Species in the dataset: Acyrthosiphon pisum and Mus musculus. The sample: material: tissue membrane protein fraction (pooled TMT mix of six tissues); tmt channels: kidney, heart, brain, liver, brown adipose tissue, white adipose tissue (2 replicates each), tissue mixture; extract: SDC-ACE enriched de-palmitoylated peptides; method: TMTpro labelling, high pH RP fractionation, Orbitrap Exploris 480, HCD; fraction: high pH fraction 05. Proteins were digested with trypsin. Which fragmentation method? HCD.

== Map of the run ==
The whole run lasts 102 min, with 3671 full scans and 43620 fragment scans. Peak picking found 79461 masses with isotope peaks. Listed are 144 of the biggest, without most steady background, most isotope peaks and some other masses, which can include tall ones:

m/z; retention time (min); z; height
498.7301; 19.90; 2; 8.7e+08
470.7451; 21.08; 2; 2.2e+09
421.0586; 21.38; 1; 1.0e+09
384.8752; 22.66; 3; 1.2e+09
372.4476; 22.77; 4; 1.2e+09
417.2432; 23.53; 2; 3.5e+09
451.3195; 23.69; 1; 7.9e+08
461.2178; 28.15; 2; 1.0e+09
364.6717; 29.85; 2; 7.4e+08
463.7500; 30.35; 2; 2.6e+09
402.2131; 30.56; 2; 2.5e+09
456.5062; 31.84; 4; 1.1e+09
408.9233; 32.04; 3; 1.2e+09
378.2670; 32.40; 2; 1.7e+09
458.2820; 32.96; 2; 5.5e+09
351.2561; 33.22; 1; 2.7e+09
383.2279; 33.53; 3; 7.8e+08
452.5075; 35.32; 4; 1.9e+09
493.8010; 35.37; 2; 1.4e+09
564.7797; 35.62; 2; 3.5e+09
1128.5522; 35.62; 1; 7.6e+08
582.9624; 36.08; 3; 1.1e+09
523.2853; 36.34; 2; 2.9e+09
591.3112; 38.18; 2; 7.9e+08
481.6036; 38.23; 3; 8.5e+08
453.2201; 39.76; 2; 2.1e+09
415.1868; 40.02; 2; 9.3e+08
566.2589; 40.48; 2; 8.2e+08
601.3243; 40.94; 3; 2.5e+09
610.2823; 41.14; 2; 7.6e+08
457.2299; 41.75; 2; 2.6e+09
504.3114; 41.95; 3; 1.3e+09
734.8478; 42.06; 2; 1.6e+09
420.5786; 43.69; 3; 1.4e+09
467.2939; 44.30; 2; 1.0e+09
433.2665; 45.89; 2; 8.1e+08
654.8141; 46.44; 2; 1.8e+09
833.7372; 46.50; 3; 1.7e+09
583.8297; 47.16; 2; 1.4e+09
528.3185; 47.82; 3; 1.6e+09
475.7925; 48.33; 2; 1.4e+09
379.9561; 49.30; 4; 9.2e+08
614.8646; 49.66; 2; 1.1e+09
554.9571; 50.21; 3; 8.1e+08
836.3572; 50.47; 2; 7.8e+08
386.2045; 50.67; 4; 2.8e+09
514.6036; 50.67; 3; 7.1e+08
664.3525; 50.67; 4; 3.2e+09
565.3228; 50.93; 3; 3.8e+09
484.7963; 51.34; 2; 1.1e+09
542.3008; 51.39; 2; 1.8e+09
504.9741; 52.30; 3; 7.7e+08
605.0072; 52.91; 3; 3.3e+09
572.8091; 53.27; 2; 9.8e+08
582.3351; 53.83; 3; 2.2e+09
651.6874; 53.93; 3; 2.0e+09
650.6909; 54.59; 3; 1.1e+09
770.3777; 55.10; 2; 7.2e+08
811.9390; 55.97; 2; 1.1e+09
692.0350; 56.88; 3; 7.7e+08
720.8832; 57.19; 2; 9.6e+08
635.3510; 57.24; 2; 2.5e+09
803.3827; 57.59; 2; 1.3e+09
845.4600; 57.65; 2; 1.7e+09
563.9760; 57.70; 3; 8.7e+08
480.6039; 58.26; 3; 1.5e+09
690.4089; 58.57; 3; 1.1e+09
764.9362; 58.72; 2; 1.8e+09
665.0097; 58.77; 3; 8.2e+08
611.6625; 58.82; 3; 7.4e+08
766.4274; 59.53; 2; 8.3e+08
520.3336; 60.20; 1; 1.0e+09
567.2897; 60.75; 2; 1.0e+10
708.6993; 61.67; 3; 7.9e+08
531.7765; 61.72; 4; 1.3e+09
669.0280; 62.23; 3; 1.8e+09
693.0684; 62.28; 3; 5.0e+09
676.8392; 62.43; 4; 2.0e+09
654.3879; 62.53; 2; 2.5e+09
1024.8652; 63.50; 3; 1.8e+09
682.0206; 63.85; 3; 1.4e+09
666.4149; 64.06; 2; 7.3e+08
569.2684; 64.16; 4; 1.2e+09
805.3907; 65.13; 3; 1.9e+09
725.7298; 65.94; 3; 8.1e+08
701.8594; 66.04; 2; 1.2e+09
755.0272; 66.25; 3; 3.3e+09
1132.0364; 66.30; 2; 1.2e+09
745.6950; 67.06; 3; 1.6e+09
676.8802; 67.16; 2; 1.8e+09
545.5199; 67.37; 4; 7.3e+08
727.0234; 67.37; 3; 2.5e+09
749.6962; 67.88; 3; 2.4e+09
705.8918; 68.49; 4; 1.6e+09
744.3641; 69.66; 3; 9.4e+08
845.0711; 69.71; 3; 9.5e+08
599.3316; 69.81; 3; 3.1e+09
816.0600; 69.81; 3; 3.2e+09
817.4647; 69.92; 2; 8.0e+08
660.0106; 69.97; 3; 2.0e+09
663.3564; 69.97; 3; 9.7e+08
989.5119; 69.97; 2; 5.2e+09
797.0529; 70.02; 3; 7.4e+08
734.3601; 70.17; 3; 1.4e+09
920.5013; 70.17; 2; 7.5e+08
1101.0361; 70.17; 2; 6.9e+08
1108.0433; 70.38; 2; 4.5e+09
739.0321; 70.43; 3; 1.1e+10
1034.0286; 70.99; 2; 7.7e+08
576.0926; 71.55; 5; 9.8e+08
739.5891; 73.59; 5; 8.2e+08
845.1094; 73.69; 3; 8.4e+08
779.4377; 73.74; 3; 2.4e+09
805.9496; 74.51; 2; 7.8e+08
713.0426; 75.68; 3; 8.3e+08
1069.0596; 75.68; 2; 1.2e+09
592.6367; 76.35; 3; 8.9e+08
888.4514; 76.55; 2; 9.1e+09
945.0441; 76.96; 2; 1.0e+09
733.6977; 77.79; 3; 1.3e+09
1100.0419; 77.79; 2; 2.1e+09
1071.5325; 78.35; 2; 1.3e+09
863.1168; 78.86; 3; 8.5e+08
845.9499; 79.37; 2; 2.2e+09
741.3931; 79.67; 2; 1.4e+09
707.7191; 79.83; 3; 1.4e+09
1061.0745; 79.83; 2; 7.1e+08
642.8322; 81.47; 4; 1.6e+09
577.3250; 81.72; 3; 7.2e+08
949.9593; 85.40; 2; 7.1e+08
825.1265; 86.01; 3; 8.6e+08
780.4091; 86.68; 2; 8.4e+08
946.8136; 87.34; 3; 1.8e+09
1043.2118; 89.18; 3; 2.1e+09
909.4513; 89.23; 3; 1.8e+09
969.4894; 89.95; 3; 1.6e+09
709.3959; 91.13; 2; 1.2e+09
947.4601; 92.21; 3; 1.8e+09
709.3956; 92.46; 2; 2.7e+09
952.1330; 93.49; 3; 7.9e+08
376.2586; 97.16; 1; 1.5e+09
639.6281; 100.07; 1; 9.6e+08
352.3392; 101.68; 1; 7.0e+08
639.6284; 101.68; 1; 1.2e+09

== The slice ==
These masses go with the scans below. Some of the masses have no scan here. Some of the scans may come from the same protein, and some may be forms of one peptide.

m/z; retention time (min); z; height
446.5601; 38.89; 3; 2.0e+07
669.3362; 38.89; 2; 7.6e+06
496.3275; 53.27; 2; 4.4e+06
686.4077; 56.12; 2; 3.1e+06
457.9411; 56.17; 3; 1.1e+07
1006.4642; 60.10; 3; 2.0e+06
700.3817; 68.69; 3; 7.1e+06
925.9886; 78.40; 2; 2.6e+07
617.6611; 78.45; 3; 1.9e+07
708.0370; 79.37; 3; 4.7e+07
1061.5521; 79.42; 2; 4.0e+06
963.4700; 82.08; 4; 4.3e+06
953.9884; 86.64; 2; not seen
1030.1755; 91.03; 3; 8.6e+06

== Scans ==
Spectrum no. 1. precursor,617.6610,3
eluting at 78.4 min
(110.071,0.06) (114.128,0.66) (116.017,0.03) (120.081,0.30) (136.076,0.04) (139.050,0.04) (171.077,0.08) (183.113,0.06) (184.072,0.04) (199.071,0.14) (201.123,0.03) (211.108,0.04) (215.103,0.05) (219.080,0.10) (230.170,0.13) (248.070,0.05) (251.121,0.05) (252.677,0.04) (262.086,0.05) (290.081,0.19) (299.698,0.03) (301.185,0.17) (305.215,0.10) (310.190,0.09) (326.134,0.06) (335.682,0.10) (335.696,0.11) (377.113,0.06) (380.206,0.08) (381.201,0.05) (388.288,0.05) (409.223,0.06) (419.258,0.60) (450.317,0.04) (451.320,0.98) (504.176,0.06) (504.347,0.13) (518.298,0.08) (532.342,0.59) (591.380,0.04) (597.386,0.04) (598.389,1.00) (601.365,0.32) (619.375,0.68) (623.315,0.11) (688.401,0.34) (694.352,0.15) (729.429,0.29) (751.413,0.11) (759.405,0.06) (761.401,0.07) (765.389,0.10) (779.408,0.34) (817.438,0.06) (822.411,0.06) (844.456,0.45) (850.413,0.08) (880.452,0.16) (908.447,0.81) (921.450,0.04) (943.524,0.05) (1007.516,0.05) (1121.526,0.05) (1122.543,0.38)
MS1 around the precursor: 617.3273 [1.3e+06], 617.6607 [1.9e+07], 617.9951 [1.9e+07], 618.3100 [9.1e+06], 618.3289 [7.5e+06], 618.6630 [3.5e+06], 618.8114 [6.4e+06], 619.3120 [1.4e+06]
Fragment assignments: imm. F = 120.08, internal-IS-H2O = 183.11, internal-IS = 201.12, internal-VD = 215.10, internal-SC(cam) = 248.07, internal-C(cam)E-CO = 262.09, internal-C(cam)E = 290.08, y2^2+ = 299.70, whole tag = 305.22, internal-SC(cam)E = 377.11, b1 = 419.26, y1 = 451.32, internal-C(cam)EVD = 504.18, a2 = 504.35, b2 = 532.34, a3 = 591.38, y2 = 598.39, b3-H2O = 601.37, b3 = 619.38, y3 = 729.43, a4 = 751.41, b4-H2O = 761.40, b4 = 779.41, y4 = 844.46, a5 = 880.45, b5 = 908.45, y5 = 943.52, b6 = 1007.52, b7 = 1122.54
Peptide matches:
* (tmtpro)-NISC(cam)EVDMFK(tmtpro) - 0.99
Source protein: Polyribonucleotide nucleotidyltransferase 1, mitochondrial (Pnpt1, Q8K1R3)

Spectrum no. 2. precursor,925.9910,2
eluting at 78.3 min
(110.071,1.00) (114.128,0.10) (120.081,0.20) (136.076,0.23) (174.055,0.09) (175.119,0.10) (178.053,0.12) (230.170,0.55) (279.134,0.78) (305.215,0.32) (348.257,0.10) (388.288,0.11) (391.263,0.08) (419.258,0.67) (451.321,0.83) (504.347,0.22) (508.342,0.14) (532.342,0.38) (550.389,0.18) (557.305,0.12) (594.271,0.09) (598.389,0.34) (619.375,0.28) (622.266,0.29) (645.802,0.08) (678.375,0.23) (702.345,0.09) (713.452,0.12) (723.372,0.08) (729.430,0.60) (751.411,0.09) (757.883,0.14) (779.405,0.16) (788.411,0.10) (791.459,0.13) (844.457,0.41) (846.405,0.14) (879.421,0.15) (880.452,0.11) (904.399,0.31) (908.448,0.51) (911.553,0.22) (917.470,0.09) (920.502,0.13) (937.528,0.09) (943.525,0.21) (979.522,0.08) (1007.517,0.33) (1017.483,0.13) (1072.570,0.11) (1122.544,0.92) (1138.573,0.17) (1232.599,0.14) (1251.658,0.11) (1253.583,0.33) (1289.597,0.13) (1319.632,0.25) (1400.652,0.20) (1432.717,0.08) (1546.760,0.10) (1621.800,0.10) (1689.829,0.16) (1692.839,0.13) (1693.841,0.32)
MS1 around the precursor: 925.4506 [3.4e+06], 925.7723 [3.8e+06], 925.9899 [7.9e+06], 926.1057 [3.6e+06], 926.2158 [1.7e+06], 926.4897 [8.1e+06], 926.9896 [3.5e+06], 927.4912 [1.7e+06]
The same neutral mass as scan 1, at another charge and at about the same time. Shared peaks include that scan's b5, b6, b7, y1, y2, y3, y4 and y5.
Fragment assignments: imm. F = 120.08, whole tag = 305.22, a1 = 391.26, b1 = 419.26, y1 = 451.32, a2 = 504.35, b2 = 532.34, y2 = 598.39, b3 = 619.38, y3 = 729.43, a4 = 751.41, b4 = 779.41, y4 = 844.46, a5 = 880.45, b5 = 908.45, precursor-NH3^2+ = 917.47, y5 = 943.53, a6 = 979.52, b6 = 1007.52, y6 = 1072.57, b7 = 1122.54, y7 = 1232.60, b8 = 1253.58, y8 = 1319.63, b9 = 1400.65, y9 = 1432.72
Peptide matches:
* (tmtpro)-NISC(cam)EVDMFK(tmtpro) - 0.99
Source protein: Polyribonucleotide nucleotidyltransferase 1, mitochondrial (Pnpt1, Q8K1R3)

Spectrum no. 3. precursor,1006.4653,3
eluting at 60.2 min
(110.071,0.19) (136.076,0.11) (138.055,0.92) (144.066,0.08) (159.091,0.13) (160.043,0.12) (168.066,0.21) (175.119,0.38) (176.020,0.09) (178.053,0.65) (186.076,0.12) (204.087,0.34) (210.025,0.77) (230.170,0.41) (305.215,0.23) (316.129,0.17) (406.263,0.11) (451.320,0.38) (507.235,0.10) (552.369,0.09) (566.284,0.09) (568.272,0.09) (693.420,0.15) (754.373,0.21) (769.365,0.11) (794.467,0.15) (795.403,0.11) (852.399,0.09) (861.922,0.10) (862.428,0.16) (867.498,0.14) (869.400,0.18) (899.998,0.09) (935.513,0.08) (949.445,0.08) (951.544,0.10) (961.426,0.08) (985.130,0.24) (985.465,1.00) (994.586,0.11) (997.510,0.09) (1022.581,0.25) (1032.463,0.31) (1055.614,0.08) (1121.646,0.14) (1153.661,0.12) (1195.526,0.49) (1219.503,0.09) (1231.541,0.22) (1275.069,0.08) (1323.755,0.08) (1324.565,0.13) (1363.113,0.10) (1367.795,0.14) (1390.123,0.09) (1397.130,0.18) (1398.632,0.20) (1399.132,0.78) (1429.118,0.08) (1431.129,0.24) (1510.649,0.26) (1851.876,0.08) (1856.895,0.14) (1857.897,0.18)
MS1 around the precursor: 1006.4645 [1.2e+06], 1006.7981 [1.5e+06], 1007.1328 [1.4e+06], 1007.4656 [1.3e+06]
Fragment assignments: imm. Y = 136.08, y1 = 175.12, whole tag = 305.22, b1 = 406.26, y4 = 507.24, b4 = 754.37, y6 = 769.37, b9-H2O^2+ = 795.40, y7-CH4SO = 852.40, b10^2+ = 861.92, b10^2+ 13C = 862.43, precursor-CH4SO^3+ = 985.13, y10-CH4SO = 1231.54
Peptide matches:
* (tmtpro)-TTSC(cam)C(cam)FGGK(tmtpro)DYSEM(ox)YVTC(cam)AR - 0.90
Source protein: Regucalcin (Rgn, Q64374)

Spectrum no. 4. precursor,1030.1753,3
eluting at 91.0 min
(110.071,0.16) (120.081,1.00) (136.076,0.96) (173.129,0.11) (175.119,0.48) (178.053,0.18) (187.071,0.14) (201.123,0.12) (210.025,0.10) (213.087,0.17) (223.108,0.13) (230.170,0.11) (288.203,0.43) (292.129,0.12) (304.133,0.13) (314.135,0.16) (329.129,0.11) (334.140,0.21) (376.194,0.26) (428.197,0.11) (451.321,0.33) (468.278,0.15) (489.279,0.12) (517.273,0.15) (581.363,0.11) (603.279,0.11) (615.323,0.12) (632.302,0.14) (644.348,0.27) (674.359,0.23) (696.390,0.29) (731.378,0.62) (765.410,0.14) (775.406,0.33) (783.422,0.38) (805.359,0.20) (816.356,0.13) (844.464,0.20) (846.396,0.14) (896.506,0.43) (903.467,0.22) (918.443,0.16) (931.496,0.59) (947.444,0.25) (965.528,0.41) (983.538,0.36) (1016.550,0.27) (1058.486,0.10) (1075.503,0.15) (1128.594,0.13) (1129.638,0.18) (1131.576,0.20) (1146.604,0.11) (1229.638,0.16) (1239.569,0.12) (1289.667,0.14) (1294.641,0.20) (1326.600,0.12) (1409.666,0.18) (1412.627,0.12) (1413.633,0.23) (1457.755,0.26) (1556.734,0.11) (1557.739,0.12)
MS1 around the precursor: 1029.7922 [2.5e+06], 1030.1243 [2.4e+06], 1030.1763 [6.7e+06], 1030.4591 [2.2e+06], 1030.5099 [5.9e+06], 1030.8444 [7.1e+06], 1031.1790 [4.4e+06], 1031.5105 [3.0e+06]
Fragment assignments: imm. F = 120.08, imm. Y = 136.08, internal-SL-CO = 173.13, y1 = 175.12, internal-DA = 187.07, internal-SL = 201.12, internal-DAF = 334.14, y3 = 376.19, b1 = 468.28, y4 = 489.28, b2 = 581.36, y6 = 674.36, b3 = 696.39, b4-H2O = 765.41, y7 = 775.41, b4 = 783.42, b5 = 896.51, y8 = 903.47, b6-H2O = 965.53, b6 = 983.54, y9 = 1016.55, b7-H2O = 1128.59, y10 = 1131.58, b7 = 1146.60, b8-H2O = 1229.64, y11 = 1294.64, y12 = 1409.67, y13 = 1556.73, y13 13C = 1557.74
Peptide matches:
* (tmtpro)-YIDSLSYTVDAFDYDLQTGQISNR - 0.99
Source protein: Regucalcin (Rgn, Q64374)

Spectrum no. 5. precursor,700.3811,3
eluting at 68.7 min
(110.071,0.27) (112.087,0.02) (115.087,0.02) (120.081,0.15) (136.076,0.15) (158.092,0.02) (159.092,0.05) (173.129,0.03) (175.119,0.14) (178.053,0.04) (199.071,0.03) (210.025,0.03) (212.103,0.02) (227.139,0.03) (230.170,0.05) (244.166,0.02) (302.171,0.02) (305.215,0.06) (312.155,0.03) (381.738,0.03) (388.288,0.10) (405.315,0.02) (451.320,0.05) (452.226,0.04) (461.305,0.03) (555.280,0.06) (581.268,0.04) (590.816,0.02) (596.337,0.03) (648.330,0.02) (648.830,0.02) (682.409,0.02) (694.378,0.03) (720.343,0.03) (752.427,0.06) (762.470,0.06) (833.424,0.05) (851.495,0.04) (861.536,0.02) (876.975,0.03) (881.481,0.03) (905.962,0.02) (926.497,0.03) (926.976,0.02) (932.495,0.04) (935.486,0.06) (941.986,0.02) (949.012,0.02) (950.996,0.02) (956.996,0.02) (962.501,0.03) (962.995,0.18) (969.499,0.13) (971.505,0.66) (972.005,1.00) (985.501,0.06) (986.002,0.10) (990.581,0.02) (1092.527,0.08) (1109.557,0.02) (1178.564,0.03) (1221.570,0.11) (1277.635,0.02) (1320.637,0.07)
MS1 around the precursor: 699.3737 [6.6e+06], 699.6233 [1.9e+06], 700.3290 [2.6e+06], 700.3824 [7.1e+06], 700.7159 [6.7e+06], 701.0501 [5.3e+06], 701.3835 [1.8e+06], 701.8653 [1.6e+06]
Fragment assignments: imm. R-NH3 = 112.09, imm. Y = 136.08, y1-NH3 = 158.09, y1 = 175.12, b2-H2O = 199.07, a3 = 302.17, whole tag = 305.22, b3-H2O = 312.16, b4^2+ = 381.74, y3 = 452.23, y8^2+ = 555.28, y4 = 581.27, precursor-H2O^3+ = 694.38, y5-NH3 = 720.34, b4 = 762.47, y6-NH3 = 833.42, b5 = 861.54, y11-NH3^2+ = 876.98, b12^2+ = 881.48, y7-NH3 = 932.50, b6 = 990.58, y8-NH3 = 1092.53, y8 = 1109.56, y9-NH3 = 1221.57, y10-NH3 = 1320.64
Peptide matches:
* (ac)-SSIK(tmtpro)VEC(cam)VLRENYR - 0.99
Source protein: Regucalcin (Rgn, Q64374)

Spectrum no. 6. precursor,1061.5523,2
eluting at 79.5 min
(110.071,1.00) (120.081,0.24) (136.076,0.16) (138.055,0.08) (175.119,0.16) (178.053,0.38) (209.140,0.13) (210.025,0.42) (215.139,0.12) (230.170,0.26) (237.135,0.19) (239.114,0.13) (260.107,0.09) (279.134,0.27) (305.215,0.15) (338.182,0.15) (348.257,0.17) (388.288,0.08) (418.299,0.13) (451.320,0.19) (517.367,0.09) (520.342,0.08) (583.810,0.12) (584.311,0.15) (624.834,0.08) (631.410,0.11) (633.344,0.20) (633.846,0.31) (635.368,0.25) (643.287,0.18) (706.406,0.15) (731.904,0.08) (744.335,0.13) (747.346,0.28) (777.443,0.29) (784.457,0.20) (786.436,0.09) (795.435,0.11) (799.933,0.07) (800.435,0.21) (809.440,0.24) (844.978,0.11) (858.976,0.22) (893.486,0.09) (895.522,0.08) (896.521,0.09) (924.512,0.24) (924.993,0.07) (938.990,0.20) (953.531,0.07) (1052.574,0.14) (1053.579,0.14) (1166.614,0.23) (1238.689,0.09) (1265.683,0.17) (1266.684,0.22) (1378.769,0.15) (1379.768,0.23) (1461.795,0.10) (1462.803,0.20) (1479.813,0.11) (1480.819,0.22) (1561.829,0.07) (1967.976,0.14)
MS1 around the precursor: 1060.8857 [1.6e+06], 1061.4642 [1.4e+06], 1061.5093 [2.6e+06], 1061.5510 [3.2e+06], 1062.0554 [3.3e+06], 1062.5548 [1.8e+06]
Fragment assignments: imm. H = 110.07, imm. F = 120.08, whole tag = 305.22, internal-THV = 338.18, b2 = 520.34, b8^2+ = 583.81, b8^2+ 13C = 584.31, b9-NH3^2+ = 624.83, b9^2+ = 633.34, b3 = 635.37, y5 = 643.29, b4 = 706.41, b11-NH3^2+ = 731.90, y6 = 744.34, b5 = 777.44, b12-H2O^2+ = 799.93, a6 = 896.52, b6 = 924.51, b7 = 1052.57, b7 13C = 1053.58, b8 = 1166.61, b9 = 1265.68, b9 13C = 1266.68, b10 = 1378.77, b10 13C = 1379.77, b11-H2O = 1461.80, b11 = 1479.81
Peptide matches:
* SK(tmtpro)DAAFQNVLTHVC(cam)LD - 0.99
Source protein: Outer mitochondrial transmembrane helix translocase (Atad1, Q9D5T0)

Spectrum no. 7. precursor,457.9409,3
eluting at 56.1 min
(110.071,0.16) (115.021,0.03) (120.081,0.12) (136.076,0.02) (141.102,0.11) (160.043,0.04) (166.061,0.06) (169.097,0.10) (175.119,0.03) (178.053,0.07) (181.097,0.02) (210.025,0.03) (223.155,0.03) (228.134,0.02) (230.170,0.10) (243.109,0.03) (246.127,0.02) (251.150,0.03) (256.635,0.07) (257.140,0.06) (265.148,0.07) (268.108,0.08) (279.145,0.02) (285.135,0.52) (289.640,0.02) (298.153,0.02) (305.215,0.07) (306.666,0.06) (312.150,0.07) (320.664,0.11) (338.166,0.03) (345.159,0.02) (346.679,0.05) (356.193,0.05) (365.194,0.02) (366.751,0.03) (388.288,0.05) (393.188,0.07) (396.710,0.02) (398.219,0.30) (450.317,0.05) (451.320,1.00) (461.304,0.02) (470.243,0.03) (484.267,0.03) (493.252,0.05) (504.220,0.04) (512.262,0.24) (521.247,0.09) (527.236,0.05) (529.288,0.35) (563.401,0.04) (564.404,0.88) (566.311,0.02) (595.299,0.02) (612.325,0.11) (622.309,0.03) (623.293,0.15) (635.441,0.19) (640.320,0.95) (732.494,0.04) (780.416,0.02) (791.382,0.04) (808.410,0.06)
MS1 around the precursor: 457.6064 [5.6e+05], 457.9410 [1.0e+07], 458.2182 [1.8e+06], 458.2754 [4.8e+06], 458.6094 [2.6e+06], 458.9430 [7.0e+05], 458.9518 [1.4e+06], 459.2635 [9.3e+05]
Fragment assignments: imm. H = 110.07, imm. F = 120.08, internal-PA-CO = 141.10, internal-PA = 169.10, internal-HI-CO = 223.16, internal-IN = 228.13, internal-NQ = 243.11, internal-HI = 251.15, b4^2+ = 256.64, a2 = 257.14, b2 = 285.14, whole tag = 305.22, b5-NH3^2+ = 312.15, b5^2+ = 320.66, internal-INQ = 356.19, internal-HIN = 365.19, y4^2+ = 366.75, b3 = 398.22, y1 = 451.32, a4 = 484.27, internal-HINQ = 493.25, b4 = 512.26, y2 = 564.40, a5 = 612.33, b5-H2O = 622.31, b5-NH3 = 623.29, y3 = 635.44, b5 = 640.32, y4 = 732.49, a7 = 780.42, b7-NH3 = 791.38, b7 = 808.41
Peptide matches:
* FHINQPALK(tmtpro) - 0.99
Source protein: Outer mitochondrial transmembrane helix translocase (Atad1, Q9D5T0)

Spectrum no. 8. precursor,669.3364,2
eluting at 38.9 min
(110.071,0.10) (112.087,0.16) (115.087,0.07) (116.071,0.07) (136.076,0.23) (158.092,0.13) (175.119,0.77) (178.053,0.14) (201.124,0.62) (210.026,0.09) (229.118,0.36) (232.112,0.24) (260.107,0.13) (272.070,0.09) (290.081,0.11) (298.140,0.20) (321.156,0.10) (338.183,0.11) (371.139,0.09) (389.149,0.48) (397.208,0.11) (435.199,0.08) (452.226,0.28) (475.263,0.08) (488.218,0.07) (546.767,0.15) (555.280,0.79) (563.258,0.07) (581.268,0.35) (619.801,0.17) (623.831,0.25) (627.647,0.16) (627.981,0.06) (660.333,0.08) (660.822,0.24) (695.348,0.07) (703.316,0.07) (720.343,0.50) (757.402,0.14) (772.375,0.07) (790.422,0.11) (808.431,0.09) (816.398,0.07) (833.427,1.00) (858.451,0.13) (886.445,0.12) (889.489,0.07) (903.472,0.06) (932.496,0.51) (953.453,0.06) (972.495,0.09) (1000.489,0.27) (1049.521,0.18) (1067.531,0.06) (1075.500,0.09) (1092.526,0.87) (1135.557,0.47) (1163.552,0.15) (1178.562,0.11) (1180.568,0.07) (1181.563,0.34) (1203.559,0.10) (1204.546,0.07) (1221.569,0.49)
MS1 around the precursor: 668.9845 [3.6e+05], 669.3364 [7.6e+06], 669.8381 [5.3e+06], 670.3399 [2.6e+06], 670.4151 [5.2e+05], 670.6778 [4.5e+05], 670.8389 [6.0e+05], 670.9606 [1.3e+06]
Relative to scan 5, the neutral mass is about 761.46 Da lighter. The peaks in common include that scan's y1, y3, y4 and y8^2+. Moved by the same mass: that scan's b6 to 229.12 (b2 here).
Fragment assignments: imm. R-NH3 = 112.09, imm. Y = 136.08, y1-NH3 = 158.09, y1 = 175.12, a2 = 201.12, b2 = 229.12, internal-C(cam)V-CO = 232.11, internal-C(cam)V = 260.11, internal-EC(cam)-H2O = 272.07, internal-EC(cam) = 290.08, y2-NH3 = 321.16, y2 = 338.18, b3-H2O = 371.14, b3 = 389.15, y3-NH3 = 435.20, y3 = 452.23, y7^2+ = 475.26, b4 = 488.22, y8-NH3^2+ = 546.77, y8^2+ = 555.28, y4-H2O = 563.26, y4 = 581.27, y9^2+ = 619.80, precursor-H2O^2+ = 660.33, precursor-NH3^2+ = 660.82, y5-NH3 = 720.34, b6 = 757.40, y6-NH3 = 833.43, a7 = 858.45, b7 = 886.45, y7-NH3 = 932.50, a8 = 972.50, b8 = 1000.49, y8-NH3 = 1092.53, a9 = 1135.56, b9 = 1163.55, y9-NH3 = 1221.57
Peptide matches:
* VEC(cam)VLRENYR - 0.99
Source protein: Regucalcin (Rgn, Q64374)

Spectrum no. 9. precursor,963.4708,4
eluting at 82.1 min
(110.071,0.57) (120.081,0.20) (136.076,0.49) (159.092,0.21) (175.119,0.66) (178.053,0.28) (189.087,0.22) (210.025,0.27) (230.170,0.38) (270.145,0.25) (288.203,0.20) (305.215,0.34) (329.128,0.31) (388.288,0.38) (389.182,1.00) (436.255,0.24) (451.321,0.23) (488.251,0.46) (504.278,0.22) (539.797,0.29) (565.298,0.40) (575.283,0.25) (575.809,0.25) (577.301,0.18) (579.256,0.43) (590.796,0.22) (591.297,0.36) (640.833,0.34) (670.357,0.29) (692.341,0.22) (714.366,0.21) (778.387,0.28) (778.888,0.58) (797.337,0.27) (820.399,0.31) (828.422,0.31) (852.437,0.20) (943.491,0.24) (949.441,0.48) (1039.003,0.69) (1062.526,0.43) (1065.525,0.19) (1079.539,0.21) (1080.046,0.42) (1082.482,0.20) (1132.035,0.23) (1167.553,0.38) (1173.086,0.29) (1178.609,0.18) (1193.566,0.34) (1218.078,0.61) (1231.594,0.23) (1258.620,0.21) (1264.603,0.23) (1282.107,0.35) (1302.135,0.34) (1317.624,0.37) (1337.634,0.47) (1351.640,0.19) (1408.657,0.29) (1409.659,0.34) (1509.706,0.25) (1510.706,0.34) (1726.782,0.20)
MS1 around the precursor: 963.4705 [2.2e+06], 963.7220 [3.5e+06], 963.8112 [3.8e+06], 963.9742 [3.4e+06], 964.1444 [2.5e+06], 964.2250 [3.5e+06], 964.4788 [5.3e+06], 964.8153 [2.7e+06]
Fragment assignments: imm. Y = 136.08, imm. W = 159.09, y1 = 175.12, whole tag = 305.22, y7 = 797.34, b6 = 1065.53, y9 = 1082.48, b7 = 1178.61, y18-H2O^2+ = 1193.57, b8-NH3 = 1258.62
Peptide matches:
* MEK(tmtpro)DEQIPDGMC(cam)IDAEGK(tmtpro)LWVAC(cam)YNGGR - 0.60
Source protein: Regucalcin (Rgn, Q64374), if the peptide is right

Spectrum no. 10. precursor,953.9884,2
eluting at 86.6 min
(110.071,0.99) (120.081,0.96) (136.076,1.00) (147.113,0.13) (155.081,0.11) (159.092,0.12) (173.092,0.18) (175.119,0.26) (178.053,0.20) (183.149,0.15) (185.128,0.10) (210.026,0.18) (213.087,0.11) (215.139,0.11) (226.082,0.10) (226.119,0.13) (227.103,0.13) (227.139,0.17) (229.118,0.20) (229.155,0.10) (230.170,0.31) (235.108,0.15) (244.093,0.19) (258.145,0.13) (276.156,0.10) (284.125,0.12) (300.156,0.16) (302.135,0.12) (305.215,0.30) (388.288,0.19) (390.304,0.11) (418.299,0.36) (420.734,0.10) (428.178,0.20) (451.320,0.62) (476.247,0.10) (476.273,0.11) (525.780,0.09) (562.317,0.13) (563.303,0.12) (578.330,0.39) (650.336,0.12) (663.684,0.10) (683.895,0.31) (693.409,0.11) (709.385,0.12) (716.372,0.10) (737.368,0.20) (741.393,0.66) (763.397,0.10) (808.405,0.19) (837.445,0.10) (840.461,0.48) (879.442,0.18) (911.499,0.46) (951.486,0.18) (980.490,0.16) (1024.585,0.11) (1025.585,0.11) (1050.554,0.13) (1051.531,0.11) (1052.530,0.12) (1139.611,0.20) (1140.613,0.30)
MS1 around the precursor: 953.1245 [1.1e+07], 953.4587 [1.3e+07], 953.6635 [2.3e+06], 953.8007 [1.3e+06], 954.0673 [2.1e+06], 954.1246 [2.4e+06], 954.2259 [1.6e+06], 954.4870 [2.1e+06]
Compared with scan 6, the neutral mass is about 215.13 Da lighter. Moved by the same mass: that scan's b5 to 562.32 (b3 here), b6 to 709.39 (b4 here), b7 to 837.45 (b5 here), b8 to 951.49 (b6 here), b9 to 1050.55 (b7 here).
Fragment assignments: imm. H = 110.07, imm. F = 120.08, y2-H2O = 229.12, whole tag = 305.22, b3 = 562.32, b4 = 709.39, b5 = 837.45, b6 = 951.49, b7 = 1050.55, y9-H2O = 1052.53
Peptide matches:
* (tmtpro)-DAAFQNVLTHVC(cam)LD - 0.90
Source protein: Outer mitochondrial transmembrane helix translocase (Atad1, Q9D5T0)

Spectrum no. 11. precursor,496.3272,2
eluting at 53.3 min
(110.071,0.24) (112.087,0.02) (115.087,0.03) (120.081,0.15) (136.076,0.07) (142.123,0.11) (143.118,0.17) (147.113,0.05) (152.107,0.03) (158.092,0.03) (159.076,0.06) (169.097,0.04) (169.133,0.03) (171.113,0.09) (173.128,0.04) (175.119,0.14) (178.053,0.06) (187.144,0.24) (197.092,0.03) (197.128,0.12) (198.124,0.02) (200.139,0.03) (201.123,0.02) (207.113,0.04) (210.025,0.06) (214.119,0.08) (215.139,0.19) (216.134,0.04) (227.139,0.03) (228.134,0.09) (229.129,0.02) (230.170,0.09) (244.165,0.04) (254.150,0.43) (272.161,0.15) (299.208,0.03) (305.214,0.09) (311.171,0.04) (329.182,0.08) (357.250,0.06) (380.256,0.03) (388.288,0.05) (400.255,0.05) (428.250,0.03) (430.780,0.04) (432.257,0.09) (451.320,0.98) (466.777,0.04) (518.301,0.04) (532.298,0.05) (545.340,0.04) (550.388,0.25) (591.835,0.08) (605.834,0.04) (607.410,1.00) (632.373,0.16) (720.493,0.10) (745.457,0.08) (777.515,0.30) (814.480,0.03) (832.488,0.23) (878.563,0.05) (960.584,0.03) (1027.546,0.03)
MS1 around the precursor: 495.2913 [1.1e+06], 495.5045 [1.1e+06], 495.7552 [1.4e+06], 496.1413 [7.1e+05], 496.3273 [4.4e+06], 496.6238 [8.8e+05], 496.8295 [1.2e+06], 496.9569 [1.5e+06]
Fragment assignments: internal-GL-CO = 143.12, internal-TG = 159.08, internal-GL = 171.11, a2 = 187.14, b2-H2O = 197.13, b2 = 215.14, internal-GLG = 228.13, a3 = 244.17, b3-H2O = 254.15, b3 = 272.16, whole tag = 305.21, internal-TGLG = 329.18, y6-H2O^2+ = 430.78, y1 = 451.32, y2 = 550.39, y3 = 607.41, y4 = 720.49, y5 = 777.52, y6 = 878.56
Peptide matches:
* ITGLGVK(tmtpro) - 0.99
Source protein: Regucalcin (Rgn, Q64374)

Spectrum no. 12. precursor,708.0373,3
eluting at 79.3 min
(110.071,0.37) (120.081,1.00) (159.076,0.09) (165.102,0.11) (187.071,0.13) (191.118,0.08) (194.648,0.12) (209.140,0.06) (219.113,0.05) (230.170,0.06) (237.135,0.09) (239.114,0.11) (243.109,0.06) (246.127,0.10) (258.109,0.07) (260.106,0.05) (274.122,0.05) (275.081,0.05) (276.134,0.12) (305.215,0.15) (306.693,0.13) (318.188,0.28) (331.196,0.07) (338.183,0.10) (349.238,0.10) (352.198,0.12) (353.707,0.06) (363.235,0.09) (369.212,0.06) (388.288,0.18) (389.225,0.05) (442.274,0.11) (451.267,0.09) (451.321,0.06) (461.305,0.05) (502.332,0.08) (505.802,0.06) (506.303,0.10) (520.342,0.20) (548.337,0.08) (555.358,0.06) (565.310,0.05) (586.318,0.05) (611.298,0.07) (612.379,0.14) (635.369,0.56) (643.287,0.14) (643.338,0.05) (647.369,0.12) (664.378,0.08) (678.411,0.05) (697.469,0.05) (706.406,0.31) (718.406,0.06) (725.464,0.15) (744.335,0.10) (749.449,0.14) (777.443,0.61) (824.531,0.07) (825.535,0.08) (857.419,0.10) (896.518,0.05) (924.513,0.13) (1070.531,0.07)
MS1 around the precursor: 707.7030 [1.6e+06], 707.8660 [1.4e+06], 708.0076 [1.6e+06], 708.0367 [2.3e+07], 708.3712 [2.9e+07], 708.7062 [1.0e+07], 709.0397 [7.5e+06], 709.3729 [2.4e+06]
Same neutral mass as scan 6, at another charge and at about the same time. The peaks in common include scan 6's b2, b3, b4, b5, b6, y5 and y6.
Fragment assignments: imm. H = 110.07, imm. F = 120.08, internal-DA-CO = 159.08, internal-DA = 187.07, internal-AF-CO = 191.12, internal-HV-CO = 209.14, internal-AF = 219.11, internal-HV = 237.14, internal-TH = 239.11, internal-QN = 243.11, internal-C(cam)L-CO = 246.13, internal-DAA = 258.11, internal-VC(cam) = 260.11, internal-C(cam)L = 274.12, internal-FQ = 276.13, whole tag = 305.22, b3^2+ = 318.19, internal-THV = 338.18, internal-LTH = 352.20, b4^2+ = 353.71, b5^2+ = 389.23, internal-VLTH = 451.27, b2-H2O = 502.33, b2 = 520.34, internal-K(tmtpro)D = 548.34, b3 = 635.37, y5 = 643.29, a4 = 678.41, b4 = 706.41, y6 = 744.34, a5 = 749.45, b5 = 777.44, y7 = 857.42, a6 = 896.52, b6 = 924.51, y9 = 1070.53
Peptide matches:
* SK(tmtpro)DAAFQNVLTHVC(cam)LD - 0.99
Source protein: Outer mitochondrial transmembrane helix translocase (Atad1, Q9D5T0)

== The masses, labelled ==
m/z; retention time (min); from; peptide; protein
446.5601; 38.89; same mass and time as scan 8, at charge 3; VEC(cam)VLRENYR; Rgn
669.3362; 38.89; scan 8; VEC(cam)VLRENYR; Rgn
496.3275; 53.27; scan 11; ITGLGVK(tmtpro); Rgn
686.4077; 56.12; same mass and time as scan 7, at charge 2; FHINQPALK(tmtpro); Atad1
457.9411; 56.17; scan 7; FHINQPALK(tmtpro); Atad1
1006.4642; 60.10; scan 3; (tmtpro)-TTSC(cam)C(cam)FGGK(tmtpro)DYSEM(ox)YVTC(cam)AR; Rgn
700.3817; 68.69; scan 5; (ac)-SSIK(tmtpro)VEC(cam)VLRENYR; Rgn
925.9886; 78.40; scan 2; (tmtpro)-NISC(cam)EVDMFK(tmtpro); Pnpt1
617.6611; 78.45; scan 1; (tmtpro)-NISC(cam)EVDMFK(tmtpro); Pnpt1
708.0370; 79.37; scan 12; SK(tmtpro)DAAFQNVLTHVC(cam)LD; Atad1
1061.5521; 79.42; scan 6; SK(tmtpro)DAAFQNVLTHVC(cam)LD; Atad1
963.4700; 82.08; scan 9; MEK(tmtpro)DEQIPDGMC(cam)IDAEGK(tmtpro)LWVAC(cam)YNGGR (uncertain); Rgn, if the peptide is right
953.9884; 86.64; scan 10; (tmtpro)-DAAFQNVLTHVC(cam)LD; Atad1
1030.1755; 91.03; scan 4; (tmtpro)-YIDSLSYTVDAFDYDLQTGQISNR; Rgn

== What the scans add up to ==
- Scans 3, 4, 5, 8 and 11: 5 peptides of Regucalcin (Rgn, Q64374). These scans cover residues 2-15, 167-190, 245-264 and 284-290 of its 299 residues. Scan 9 may belong here too.
- Scans 6, 7, 10 and 12: 3 peptides of Outer mitochondrial transmembrane helix translocase (Atad1, Q9D5T0). These scans cover residues 255-263 and 346-361 of its 361 residues.